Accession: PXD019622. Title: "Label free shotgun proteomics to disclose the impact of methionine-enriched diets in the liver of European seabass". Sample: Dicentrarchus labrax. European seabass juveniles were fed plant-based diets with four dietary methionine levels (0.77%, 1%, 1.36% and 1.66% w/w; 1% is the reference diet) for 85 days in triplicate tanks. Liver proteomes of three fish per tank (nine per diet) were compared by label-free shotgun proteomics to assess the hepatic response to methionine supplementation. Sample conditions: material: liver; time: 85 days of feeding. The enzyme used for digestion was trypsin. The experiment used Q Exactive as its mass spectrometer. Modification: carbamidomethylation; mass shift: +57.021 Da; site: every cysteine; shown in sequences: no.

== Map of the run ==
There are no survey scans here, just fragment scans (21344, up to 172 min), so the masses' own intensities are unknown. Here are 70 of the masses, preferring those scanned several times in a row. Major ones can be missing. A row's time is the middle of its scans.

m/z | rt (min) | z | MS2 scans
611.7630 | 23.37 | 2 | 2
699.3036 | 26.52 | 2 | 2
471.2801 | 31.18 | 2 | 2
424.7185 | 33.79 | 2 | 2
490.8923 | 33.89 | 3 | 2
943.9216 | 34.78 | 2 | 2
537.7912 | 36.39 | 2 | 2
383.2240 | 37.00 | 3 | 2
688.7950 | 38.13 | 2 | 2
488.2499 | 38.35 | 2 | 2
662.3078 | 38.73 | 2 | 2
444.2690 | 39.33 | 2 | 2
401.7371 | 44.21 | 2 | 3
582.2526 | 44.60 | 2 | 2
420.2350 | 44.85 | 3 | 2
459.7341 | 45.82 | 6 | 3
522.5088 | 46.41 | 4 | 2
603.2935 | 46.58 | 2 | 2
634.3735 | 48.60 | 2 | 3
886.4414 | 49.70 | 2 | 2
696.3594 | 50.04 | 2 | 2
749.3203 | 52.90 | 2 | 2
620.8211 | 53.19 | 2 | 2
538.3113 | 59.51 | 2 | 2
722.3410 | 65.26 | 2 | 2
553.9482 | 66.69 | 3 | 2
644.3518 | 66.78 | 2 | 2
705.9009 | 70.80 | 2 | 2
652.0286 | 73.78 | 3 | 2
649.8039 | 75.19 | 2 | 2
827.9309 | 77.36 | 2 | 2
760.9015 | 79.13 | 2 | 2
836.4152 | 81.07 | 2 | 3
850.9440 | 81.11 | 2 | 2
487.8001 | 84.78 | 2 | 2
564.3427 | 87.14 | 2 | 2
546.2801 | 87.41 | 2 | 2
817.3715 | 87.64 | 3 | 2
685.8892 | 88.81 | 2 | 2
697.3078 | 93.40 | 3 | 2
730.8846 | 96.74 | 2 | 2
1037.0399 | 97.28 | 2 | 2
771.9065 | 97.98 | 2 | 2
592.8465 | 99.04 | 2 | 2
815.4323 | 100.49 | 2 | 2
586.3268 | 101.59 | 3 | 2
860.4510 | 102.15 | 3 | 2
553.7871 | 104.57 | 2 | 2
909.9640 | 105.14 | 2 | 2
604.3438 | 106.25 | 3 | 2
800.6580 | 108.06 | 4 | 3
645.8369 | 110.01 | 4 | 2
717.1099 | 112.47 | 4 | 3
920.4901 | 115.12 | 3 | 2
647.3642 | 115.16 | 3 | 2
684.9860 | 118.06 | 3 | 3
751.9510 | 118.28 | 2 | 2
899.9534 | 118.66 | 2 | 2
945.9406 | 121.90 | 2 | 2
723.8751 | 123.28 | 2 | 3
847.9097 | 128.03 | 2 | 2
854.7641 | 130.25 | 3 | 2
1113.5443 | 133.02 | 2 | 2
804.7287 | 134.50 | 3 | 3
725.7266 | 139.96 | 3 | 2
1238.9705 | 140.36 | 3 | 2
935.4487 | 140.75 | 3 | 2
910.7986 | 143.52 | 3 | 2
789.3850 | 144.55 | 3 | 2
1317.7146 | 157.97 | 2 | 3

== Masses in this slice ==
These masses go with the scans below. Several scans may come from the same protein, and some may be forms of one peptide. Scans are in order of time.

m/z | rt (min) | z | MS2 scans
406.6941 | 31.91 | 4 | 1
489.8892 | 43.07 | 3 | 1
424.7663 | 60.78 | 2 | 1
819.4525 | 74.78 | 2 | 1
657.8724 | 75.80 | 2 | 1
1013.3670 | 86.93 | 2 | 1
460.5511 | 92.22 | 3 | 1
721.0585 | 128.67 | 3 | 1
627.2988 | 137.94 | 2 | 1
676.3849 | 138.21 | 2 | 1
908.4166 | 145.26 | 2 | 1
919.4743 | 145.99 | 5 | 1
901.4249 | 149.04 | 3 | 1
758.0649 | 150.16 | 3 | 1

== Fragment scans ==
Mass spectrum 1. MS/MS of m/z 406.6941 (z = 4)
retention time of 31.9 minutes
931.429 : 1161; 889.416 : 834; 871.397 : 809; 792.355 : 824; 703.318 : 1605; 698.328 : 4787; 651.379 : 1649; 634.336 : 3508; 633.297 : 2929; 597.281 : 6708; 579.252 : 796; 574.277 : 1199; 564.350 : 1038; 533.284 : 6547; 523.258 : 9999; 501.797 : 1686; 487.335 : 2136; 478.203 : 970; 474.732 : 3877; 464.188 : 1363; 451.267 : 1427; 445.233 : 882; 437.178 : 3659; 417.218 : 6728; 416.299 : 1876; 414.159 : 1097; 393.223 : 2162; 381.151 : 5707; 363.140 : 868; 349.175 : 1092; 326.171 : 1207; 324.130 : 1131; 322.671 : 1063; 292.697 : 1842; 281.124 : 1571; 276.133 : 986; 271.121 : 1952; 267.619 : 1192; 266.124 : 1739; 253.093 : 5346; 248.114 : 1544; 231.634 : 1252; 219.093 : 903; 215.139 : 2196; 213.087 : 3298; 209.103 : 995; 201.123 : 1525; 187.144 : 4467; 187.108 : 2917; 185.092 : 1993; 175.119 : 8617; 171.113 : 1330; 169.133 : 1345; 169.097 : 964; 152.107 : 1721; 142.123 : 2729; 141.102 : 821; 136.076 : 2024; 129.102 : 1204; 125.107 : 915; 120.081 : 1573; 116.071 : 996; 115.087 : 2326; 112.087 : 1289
Fragment ions:
R-NH3 immonium: 112.087
y_1: 175.119
y_3 2+: 231.634
b_3-H2O: 248.114
b_3: 266.124
b_6-H2O 2+: 281.124
int AHD: 324.130
int PDL: 326.171
y_8 3+: 349.175
b_4-H2O: 363.140
b_4: 381.151
y_6 2+: 417.218
y_3-NH3: 445.233
y_7 2+: 474.732
b_5: 478.203
y_8 2+: 523.258
y_4-NH3: 574.277
b_6: 579.252
y_5-NH3: 703.318
y_7-NH3: 931.429
Rank 1: GAHDPTPDLEEMRR (0.99)

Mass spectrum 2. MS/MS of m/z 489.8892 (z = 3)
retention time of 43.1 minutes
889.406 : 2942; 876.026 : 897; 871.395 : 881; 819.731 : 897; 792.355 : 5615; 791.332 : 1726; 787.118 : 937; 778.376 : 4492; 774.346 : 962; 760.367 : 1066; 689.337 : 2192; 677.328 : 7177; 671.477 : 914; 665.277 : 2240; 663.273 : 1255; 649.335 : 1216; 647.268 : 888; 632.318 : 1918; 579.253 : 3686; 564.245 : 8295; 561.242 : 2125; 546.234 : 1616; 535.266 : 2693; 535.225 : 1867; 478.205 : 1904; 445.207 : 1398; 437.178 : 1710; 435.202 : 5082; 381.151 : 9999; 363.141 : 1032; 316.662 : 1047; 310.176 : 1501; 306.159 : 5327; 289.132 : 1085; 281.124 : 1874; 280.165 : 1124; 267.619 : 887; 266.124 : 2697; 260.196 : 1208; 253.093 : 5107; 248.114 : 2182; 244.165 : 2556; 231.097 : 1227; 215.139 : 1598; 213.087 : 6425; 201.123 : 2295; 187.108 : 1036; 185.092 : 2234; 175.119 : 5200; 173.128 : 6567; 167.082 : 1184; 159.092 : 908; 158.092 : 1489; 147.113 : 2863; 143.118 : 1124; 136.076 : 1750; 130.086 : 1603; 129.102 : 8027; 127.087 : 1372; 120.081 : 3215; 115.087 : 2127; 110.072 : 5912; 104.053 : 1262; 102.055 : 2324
Against scan 1, the neutral mass is about 156.10 Da lighter. Shared peaks include scan 1's b_3, b_4, b_5, b_6 and y_1. Moved by the same mass, divided by the ion's charge: that scan's y_8 2+ to 445.207 (y_7 2+ here).
Fragment ions:
E immonium: 102.055
M immonium: 104.053
H immonium: 110.072
y_1-NH3: 158.092
y_1: 175.119
int DP-CO: 185.092
int DP: 213.087
b_3-H2O: 248.114
int HD: 253.093
b_3: 266.124
b_6-H2O 2+: 281.124
y_2-NH3: 289.132
y_2: 306.159
b_4-H2O: 363.141
b_4: 381.151
y_3: 435.202
y_7 2+: 445.207
b_5: 478.205
y_4-H2O: 546.234
b_6-H2O: 561.242
y_4: 564.245
b_6: 579.253
b_12 2+: 647.268
y_5: 677.328
y_6-H2O: 774.346
b_8: 791.332
y_6: 792.355
y_7-H2O: 871.395
y_7: 889.406
Rank 1: GAHDPTPDLEEMR (0.99)
Likely also present: KDYEEIGPSICR (3+), giving y_4 535.266, y_5 632.318, b_5 665.277, y_6 689.337

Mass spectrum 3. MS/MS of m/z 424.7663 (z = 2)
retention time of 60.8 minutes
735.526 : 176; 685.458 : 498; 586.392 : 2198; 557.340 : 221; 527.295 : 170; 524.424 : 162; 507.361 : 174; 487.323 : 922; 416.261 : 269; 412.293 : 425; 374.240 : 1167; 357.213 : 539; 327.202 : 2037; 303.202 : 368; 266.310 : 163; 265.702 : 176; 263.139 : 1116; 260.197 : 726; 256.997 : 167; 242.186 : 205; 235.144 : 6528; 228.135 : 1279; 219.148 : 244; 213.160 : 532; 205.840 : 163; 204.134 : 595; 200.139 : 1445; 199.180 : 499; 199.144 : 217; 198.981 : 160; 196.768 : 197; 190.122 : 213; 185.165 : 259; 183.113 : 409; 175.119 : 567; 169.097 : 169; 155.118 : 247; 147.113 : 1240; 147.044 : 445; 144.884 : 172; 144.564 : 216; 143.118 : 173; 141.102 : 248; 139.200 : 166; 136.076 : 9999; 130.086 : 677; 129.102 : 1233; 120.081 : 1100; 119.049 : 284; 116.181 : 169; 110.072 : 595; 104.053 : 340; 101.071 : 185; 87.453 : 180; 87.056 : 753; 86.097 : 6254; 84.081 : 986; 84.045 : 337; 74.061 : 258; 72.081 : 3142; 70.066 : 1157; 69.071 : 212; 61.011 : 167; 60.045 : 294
Fragment ions:
V immonium: 72.081
K-NH3 immonium: 84.081
L/I immonium: 86.097
N immonium: 87.056
y_1-H2O: 129.102
y_1-NH3: 130.086
Y immonium: 136.076
y_1: 147.113
int VL-CO: 185.165
int VV: 199.144
int LN-CO: 200.139
int VL: 213.160
int LN: 228.135
a_2: 235.144
y_2-H2O: 242.186
y_2: 260.197
b_2: 263.139
int VLN: 327.202
y_3-NH3: 357.213
y_3: 374.240
y_4: 487.323
y_5: 586.392
y_6: 685.458
Rank 1: YVVLNIK (0.99)

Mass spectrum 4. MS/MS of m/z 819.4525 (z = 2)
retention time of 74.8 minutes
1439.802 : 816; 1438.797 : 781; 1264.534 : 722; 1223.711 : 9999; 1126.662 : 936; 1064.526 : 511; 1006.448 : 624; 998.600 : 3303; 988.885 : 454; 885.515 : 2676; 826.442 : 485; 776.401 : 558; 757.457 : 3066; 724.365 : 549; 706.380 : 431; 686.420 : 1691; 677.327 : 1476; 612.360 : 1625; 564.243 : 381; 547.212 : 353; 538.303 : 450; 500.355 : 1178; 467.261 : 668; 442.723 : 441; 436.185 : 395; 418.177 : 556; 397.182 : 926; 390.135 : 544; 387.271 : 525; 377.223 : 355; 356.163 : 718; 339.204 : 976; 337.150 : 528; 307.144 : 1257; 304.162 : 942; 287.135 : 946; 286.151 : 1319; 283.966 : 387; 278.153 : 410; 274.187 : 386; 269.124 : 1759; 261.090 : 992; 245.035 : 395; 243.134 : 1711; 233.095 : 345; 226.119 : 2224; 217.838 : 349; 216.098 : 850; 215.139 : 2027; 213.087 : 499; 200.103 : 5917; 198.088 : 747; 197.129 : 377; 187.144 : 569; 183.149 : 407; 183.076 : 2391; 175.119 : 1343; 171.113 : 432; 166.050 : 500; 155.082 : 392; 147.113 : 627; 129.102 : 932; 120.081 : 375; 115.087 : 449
Fragment ions:
y_1: 175.119
b_2-NH3: 183.076
int QS-H2O: 198.088
b_2: 200.103
int QS: 216.098
int QP: 226.119
b_3-H2O: 269.124
y_2: 274.187
b_3: 287.135
int PQL: 339.204
y_3: 387.271
b_4-H2O: 397.182
int QPQL: 467.261
y_4: 500.355
y_11 2+: 612.360
y_6: 686.420
y_7: 757.457
y_8: 885.515
y_9: 998.600
y_10: 1126.662
y_11: 1223.711
y_13: 1438.797
y_13 13C: 1439.802
Rank 1: AQSQPQLQAGEILVR (0.99)
Likely also present: ELMEEDDVLQECK (2+), giving y_1 147.113, b_2 243.134, y_2 307.144, y_3 436.185, y_4 564.243, y_5 677.327, y_6 776.401, y_8 1006.448, y_10 1264.534

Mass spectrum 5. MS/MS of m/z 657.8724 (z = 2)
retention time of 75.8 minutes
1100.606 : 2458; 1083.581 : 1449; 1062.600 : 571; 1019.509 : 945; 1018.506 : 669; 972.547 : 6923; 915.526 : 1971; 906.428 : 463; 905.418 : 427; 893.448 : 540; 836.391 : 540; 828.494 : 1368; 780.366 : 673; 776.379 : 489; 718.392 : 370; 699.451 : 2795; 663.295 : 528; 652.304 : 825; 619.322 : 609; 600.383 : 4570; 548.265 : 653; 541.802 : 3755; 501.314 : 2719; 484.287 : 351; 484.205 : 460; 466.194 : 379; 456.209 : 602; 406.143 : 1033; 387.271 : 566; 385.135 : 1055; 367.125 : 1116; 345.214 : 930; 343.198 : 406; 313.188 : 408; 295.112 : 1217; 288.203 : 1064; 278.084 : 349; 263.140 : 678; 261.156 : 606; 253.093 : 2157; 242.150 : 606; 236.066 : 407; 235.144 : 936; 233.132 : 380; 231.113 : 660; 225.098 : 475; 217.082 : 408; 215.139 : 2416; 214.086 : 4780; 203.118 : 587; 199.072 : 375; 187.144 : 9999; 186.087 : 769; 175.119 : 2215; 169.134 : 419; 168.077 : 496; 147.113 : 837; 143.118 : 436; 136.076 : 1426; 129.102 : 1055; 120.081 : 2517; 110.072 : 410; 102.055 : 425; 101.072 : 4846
Fragment ions:
Q immonium: 101.072
E immonium: 102.055
y_1: 175.119
int QG: 186.087
a_2: 187.144
int SE-H2O: 199.072
b_2: 215.139
int SE: 217.082
int LQ: 242.150
y_2: 288.203
int VVN: 313.188
b_3: 343.198
y_3: 387.271
y_4-NH3: 484.287
y_4: 501.314
y_10-H2O 2+: 541.802
y_5: 600.383
y_6: 699.451
y_7: 828.494
y_8: 915.526
y_9: 972.547
y_10-NH3: 1083.581
y_10: 1100.606
Rank 1: TLQGSEVVNVLR (0.99)
Likely also present: FM(+15.99)LELDGTENK (2+), giving y_1 147.113, y_2 261.156, b_2 295.112, y_5 548.265, y_6 663.295, y_7 776.379, y_8 905.418, y_9 1018.506

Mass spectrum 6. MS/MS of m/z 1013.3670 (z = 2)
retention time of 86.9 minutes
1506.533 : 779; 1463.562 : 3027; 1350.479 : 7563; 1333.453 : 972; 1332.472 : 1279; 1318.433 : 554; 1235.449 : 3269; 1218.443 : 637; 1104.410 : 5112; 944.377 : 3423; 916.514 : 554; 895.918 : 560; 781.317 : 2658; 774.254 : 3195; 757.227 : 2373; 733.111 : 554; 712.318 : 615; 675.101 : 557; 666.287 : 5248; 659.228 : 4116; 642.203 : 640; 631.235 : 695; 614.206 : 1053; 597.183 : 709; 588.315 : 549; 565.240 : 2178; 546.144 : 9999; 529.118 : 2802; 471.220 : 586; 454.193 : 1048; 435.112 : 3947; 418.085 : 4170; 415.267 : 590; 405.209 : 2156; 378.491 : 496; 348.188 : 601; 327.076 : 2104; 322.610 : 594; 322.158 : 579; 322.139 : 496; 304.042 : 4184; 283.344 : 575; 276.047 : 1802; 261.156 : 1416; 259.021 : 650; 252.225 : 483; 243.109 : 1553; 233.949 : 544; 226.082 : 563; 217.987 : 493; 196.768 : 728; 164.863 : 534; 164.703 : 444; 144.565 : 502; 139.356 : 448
Fragment ions:
int NQ: 243.109
y_2: 261.156
y_3: 348.188
y_4: 405.209
b_3-NH3: 418.085
b_3: 435.112
int NQLD: 471.220
b_4-NH3: 546.144
y_5: 565.240
b_5-NH3: 659.228
y_6: 666.287
b_6-NH3: 774.254
y_7: 781.317
y_8: 944.377
y_9: 1104.410
y_10: 1235.449
y_11-H2O: 1332.472
y_11-NH3: 1333.453
y_11: 1350.479
y_12: 1463.562
Rank 1: CCNQLDMCYDTCGSNK (0.99)

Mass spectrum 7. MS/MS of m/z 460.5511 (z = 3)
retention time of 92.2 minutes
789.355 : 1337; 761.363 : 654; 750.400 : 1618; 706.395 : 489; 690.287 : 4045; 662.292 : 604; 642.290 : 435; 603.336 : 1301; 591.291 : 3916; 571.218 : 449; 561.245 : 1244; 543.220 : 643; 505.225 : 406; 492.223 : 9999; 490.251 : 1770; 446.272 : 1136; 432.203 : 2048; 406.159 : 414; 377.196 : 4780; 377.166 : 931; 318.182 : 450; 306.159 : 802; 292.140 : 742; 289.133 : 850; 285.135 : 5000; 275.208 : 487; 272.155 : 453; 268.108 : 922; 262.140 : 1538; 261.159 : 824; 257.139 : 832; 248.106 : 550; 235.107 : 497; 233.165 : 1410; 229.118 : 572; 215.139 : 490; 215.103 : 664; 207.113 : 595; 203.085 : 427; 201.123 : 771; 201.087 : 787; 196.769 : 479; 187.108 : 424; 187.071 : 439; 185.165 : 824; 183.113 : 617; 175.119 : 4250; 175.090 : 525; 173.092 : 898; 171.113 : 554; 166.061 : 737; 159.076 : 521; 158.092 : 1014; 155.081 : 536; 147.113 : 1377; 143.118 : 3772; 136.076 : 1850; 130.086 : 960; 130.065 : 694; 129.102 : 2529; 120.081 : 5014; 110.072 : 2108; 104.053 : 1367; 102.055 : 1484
Fragment ions:
E immonium: 102.055
M immonium: 104.053
H immonium: 110.072
F immonium: 120.081
y_1-NH3: 158.092
int DA-CO: 159.076
int AM-CO: 175.090
y_1: 175.119
int DA: 187.071
int VD-CO: 187.108
int EV-CO: 201.123
int AM: 203.085
int VD: 215.103
int EV: 229.118
a_2: 257.139
b_2: 285.135
y_2-NH3: 289.133
y_2: 306.159
y_3: 377.196
int FEE: 406.159
b_3: 432.203
y_4: 492.223
int FEEV: 505.225
int HFEE: 543.220
b_4: 561.245
y_5: 591.291
a_5: 662.292
b_5: 690.287
a_6: 761.363
b_6: 789.355
Rank 1: FHFEEVVDAMR (0.99)

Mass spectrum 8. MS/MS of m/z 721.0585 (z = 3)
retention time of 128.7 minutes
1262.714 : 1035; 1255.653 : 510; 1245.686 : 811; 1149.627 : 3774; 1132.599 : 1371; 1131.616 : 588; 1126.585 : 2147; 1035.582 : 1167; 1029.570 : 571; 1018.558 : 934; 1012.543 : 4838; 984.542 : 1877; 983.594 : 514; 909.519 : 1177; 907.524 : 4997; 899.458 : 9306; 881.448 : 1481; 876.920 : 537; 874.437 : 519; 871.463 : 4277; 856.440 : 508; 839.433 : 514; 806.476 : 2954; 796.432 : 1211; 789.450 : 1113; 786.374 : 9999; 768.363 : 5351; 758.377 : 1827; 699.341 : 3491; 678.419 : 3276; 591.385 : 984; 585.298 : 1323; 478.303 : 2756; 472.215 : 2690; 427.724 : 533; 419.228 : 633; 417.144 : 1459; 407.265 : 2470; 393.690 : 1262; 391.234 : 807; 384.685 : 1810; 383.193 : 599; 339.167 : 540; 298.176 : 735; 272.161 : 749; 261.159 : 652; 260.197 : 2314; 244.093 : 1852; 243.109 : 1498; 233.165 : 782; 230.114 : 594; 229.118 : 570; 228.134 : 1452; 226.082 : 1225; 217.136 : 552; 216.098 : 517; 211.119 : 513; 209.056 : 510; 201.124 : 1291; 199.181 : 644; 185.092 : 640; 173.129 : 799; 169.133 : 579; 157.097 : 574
Fragment ions:
int SL-CO: 173.129
int SL: 201.124
b_2-NH3: 211.119
int QS: 216.098
int LN: 228.134
int DL: 229.118
int QT: 230.114
int FL-CO: 233.165
int NQ: 243.109
y_2: 260.197
int FL: 261.159
int SLA: 272.161
b_7-H2O 2+: 384.685
b_7 2+: 393.690
y_3: 407.265
int SLAF: 419.228
b_4: 472.215
y_4: 478.303
b_5: 585.298
y_5: 591.385
y_6: 678.419
b_6: 699.341
a_7: 758.377
b_7-H2O: 768.363
b_7: 786.374
y_7-NH3: 789.450
y_7: 806.476
a_8: 871.463
b_8-H2O: 881.448
b_8: 899.458
y_8: 907.524
a_9: 984.542
b_9: 1012.543
y_9-NH3: 1018.558
y_9: 1035.582
b_10: 1126.585
y_10-H2O: 1131.616
y_10-NH3: 1132.599
y_10: 1149.627
y_11-NH3: 1245.686
y_11: 1262.714
Rank 1: AREDLNSLLNQTQSLAFLK (0.99)

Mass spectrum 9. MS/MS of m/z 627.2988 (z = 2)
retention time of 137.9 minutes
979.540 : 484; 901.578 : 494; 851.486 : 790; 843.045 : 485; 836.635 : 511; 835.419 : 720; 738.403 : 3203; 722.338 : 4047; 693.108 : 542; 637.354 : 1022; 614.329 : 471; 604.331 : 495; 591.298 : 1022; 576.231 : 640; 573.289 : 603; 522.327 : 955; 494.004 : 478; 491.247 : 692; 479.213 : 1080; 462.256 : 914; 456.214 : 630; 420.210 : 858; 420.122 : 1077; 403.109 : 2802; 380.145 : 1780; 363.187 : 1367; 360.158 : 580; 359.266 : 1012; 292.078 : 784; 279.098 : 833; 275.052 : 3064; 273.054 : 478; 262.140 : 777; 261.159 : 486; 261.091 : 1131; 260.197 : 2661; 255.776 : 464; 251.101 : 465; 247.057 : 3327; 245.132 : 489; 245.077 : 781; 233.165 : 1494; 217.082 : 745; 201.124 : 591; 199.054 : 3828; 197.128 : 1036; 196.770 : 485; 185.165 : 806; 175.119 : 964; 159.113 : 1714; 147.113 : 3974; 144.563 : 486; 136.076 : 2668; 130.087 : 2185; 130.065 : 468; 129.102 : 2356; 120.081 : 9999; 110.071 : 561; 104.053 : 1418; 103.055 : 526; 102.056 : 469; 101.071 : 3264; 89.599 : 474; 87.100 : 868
Fragment ions: -
Rank 1: no peptide assigned

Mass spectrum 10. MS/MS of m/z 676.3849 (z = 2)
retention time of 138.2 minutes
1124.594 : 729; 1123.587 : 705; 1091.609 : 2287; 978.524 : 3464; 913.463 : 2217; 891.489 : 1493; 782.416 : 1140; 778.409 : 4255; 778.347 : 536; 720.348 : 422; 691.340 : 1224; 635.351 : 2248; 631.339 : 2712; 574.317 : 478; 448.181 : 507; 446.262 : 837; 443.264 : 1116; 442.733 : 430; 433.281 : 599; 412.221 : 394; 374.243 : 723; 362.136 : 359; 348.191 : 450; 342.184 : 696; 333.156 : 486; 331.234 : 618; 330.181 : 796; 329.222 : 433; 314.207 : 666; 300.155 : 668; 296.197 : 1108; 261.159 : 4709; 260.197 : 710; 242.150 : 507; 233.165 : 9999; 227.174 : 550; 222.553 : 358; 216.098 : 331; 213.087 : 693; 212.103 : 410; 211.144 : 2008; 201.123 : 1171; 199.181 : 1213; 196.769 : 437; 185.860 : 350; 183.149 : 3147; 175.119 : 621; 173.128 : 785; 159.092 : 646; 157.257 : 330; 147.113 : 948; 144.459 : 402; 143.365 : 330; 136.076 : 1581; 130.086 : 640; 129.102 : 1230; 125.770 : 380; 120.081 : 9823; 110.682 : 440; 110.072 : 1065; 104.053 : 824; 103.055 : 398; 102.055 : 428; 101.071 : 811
Fragment ions:
Q immonium: 101.071
F immonium: 120.081
y_1-H2O: 129.102
y_1-NH3: 130.086
y_1: 147.113
int LS-CO: 173.128
int IL-CO: 199.181
int LS: 201.123
int IL: 227.174
a_2: 233.165
y_2: 260.197
b_2: 261.159
int DAL: 300.155
y_3-NH3: 314.207
int SLF-H2O: 330.181
y_3: 331.234
int FGQ: 333.156
int SLF: 348.191
b_3: 374.243
b_4-H2O: 443.264
y_4: 446.262
int FGQD: 448.181
y_5: 574.317
y_6: 631.339
y_7: 778.409
y_8: 891.489
y_9: 978.524
y_10: 1091.609
Rank 1: FILSLFGQDALK (0.99)

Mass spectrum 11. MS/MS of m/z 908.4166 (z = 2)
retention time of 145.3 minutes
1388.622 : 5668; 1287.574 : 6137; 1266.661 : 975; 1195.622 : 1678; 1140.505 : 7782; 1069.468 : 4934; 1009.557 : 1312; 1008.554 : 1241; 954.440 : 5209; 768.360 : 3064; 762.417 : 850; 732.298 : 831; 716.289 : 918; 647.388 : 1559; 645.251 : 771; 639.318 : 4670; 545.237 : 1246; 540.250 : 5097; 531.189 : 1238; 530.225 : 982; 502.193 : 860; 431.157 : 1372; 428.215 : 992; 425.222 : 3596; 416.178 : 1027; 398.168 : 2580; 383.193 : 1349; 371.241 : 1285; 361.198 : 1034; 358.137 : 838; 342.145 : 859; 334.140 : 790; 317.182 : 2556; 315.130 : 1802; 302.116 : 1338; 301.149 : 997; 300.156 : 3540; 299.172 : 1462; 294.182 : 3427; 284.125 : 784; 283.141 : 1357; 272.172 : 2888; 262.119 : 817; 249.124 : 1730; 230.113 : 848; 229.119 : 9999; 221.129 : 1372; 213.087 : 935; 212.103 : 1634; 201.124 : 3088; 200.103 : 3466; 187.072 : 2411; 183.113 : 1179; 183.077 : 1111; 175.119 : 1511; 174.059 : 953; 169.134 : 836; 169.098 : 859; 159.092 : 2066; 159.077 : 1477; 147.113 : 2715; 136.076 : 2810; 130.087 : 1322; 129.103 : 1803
Fragment ions:
y_1-H2O: 129.103
y_1-NH3: 130.087
y_1: 147.113
int DA-CO: 159.077
W immonium: 159.092
int DA: 187.072
int AQ: 200.103
a_2: 201.124
int QT-H2O: 212.103
int TF-CO: 221.129
b_2: 229.119
int QT: 230.113
int TF: 249.124
int AQT-H2O: 283.141
y_2: 294.182
b_3: 300.156
int AQT: 301.149
int DW: 302.116
int DAQ: 315.130
int FAD: 334.140
int DAQT: 416.178
y_3: 425.222
b_4: 428.215
int DWE: 431.157
int ADWE: 502.193
int DWEV: 530.225
y_4: 540.250
y_5: 639.318
y_6: 768.360
y_7: 954.440
y_8: 1069.468
y_9: 1140.505
y_10: 1287.574
y_11: 1388.622
Rank 1: IDAQTFADWEVDMFK (0.99)

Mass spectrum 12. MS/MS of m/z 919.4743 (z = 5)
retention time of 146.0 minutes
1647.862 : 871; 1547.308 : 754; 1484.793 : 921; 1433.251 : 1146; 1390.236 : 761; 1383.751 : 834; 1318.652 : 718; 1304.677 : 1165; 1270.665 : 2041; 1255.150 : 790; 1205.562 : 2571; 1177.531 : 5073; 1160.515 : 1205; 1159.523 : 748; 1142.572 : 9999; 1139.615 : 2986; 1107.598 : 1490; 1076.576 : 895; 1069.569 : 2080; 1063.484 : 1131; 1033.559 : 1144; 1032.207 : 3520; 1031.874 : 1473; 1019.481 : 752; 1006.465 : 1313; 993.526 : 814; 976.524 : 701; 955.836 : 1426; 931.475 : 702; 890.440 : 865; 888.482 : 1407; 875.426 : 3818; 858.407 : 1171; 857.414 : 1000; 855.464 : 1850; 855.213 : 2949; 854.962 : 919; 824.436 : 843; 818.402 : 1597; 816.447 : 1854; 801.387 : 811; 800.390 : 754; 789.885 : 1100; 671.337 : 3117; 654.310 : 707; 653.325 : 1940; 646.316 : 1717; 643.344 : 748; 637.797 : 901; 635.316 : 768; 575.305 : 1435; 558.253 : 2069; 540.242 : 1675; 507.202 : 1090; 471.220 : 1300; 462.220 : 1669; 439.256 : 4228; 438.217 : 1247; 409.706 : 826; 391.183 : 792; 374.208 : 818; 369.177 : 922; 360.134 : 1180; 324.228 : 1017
Fragment ions: -
Rank 1: not identified

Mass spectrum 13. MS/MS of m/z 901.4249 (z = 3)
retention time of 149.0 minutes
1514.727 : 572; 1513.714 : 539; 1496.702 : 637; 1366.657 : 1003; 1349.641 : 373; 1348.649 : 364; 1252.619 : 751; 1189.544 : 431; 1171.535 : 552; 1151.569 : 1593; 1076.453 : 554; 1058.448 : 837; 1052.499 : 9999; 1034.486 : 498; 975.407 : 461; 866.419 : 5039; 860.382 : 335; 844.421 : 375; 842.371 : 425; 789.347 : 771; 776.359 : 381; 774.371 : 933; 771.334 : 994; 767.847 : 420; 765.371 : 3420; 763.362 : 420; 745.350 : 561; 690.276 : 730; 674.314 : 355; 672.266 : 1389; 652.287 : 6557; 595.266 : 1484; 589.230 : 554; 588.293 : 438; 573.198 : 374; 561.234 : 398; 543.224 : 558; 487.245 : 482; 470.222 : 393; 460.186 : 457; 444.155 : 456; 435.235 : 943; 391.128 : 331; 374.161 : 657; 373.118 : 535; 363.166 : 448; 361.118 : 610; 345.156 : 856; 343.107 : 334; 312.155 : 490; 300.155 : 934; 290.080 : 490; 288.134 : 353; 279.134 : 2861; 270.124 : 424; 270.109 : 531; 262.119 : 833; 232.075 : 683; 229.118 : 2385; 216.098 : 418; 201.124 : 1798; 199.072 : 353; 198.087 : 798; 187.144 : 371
Fragment ions:
int NT-H2O: 198.087
a_2: 201.124
int NT: 216.098
b_2: 229.118
int AC: 232.075
int FN: 262.119
int WT-H2O: 270.124
y_2: 279.134
int WT: 288.134
int CE: 290.080
b_3: 300.155
int EAC-H2O: 343.107
int FNT-H2O: 345.156
int EAC: 361.118
int FNT: 363.166
int CET-H2O: 373.118
int GCR: 374.161
int CET: 391.128
y_3: 435.235
b_4: 460.186
int LGCR: 487.245
a_5: 561.234
b_5: 589.230
y_4: 595.266
y_5: 652.287
b_6-H2O: 672.266
b_6: 690.276
y_6: 765.371
b_7-H2O: 771.334
b_7: 789.347
b_8-H2O: 842.371
b_8: 860.382
y_7: 866.419
b_9: 975.407
y_8-H2O: 1034.486
y_8: 1052.499
b_10-H2O: 1058.448
b_10: 1076.453
y_9: 1151.569
b_11-H2O: 1171.535
b_11: 1189.544
y_10: 1252.619
y_11-H2O: 1348.649
y_11-NH3: 1349.641
y_11: 1366.657
y_12-NH3: 1496.702
y_12: 1513.714
y_12 13C: 1514.727
Rank 1: VEACETVADTLFNTVWTLGCRPY (0.99)

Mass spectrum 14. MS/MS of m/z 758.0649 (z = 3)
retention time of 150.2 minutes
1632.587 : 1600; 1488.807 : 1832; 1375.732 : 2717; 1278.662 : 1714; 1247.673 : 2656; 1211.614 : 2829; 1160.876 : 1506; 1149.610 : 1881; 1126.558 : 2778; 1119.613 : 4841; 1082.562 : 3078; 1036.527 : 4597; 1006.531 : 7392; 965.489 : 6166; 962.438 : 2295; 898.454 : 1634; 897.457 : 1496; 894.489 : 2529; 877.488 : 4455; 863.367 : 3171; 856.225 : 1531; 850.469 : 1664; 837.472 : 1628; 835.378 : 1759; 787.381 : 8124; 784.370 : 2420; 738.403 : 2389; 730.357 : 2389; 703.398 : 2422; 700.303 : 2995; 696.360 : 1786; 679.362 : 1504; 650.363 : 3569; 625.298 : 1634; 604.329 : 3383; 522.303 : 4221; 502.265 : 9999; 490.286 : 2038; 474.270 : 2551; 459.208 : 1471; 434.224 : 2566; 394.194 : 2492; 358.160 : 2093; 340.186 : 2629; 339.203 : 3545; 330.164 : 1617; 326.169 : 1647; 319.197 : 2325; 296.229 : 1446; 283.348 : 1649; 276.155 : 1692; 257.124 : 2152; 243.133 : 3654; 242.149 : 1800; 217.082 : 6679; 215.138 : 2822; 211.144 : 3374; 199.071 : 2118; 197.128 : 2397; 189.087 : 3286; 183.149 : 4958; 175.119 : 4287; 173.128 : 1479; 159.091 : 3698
Fragment ions:
y_1: 175.119
a_2: 189.087
b_2-H2O: 199.071
b_2: 217.082
int DPL: 326.169
b_3: 330.164
int LED: 358.160
b_4: 459.208
y_4: 522.303
y_5: 650.363
y_11-H2O 2+: 679.362
b_7: 784.370
y_7: 877.488
b_8: 897.457
b_8 13C: 898.454
y_8: 1006.531
y_9: 1119.613
y_10: 1247.673
y_11: 1375.732
y_12: 1488.807
Rank 1: SELEDPLLQQIENIQSFLR (0.99)

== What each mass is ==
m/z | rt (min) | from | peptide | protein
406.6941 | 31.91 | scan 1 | GAHDPTPDLEEMRR | GLUT-2
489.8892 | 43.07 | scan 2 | GAHDPTPDLEEMR | GLUT-2
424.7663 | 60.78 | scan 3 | YVVLNIK | AIG1-type G domain-containing protein (A0A8P4K6V4)
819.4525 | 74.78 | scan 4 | AQSQPQLQAGEILVR | VAT1
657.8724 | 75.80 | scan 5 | TLQGSEVVNVLR | pdcd6ip
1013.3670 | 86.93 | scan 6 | CCNQLDMCYDTCGSNK | PLA2G12B
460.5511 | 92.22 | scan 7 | FHFEEVVDAMR | VAT1
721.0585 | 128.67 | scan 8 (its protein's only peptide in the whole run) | AREDLNSLLNQTQSLAFLK | Tripartite motif containing 25 (A0A8C4F407) (rests on one peptide)
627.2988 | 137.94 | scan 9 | no label | -
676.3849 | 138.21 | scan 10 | FILSLFGQDALK | AIG1-type G domain-containing protein (A0A8P4K6V4)
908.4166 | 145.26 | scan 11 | IDAQTFADWEVDMFK | Alpha-galactosidase (A0A8C4EKG7)
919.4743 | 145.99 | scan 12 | no label | -
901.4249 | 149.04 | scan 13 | VEACETVADTLFNTVWTLGCRPY | PLA2G12B
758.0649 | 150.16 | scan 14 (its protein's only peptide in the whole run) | SELEDPLLQQIENIQSFLR | Rabenosyn, RAB effector (A0A8C4EU42) (rests on one peptide)

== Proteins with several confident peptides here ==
- Scans 1 and 2: 2 peptides of Solute carrier family 2 facilitated glucose transporter member 2 (GLUT-2, A8QIF7). These scans cover residues 248-261 of its 507 residues.
- Scans 3 and 10: 2 peptides of AIG1-type G domain-containing protein (A0A8P4K6V4). These scans cover residues 116-127 and 349-355 of its 1176 residues.
- Scans 4 and 7: 2 peptides of Synaptic vesicle membrane protein VAT-1 homolog (VAT1, E6ZHC8). These scans cover residues 72-86 and 365-375 of its 432 residues.
- Scans 6 and 13: 2 peptides of Group XIIB secretory phospholipase A2-like protein (PLA2G12B, A0A172EAM2). These scans cover residues 129-144 and 172-194 of its 212 residues.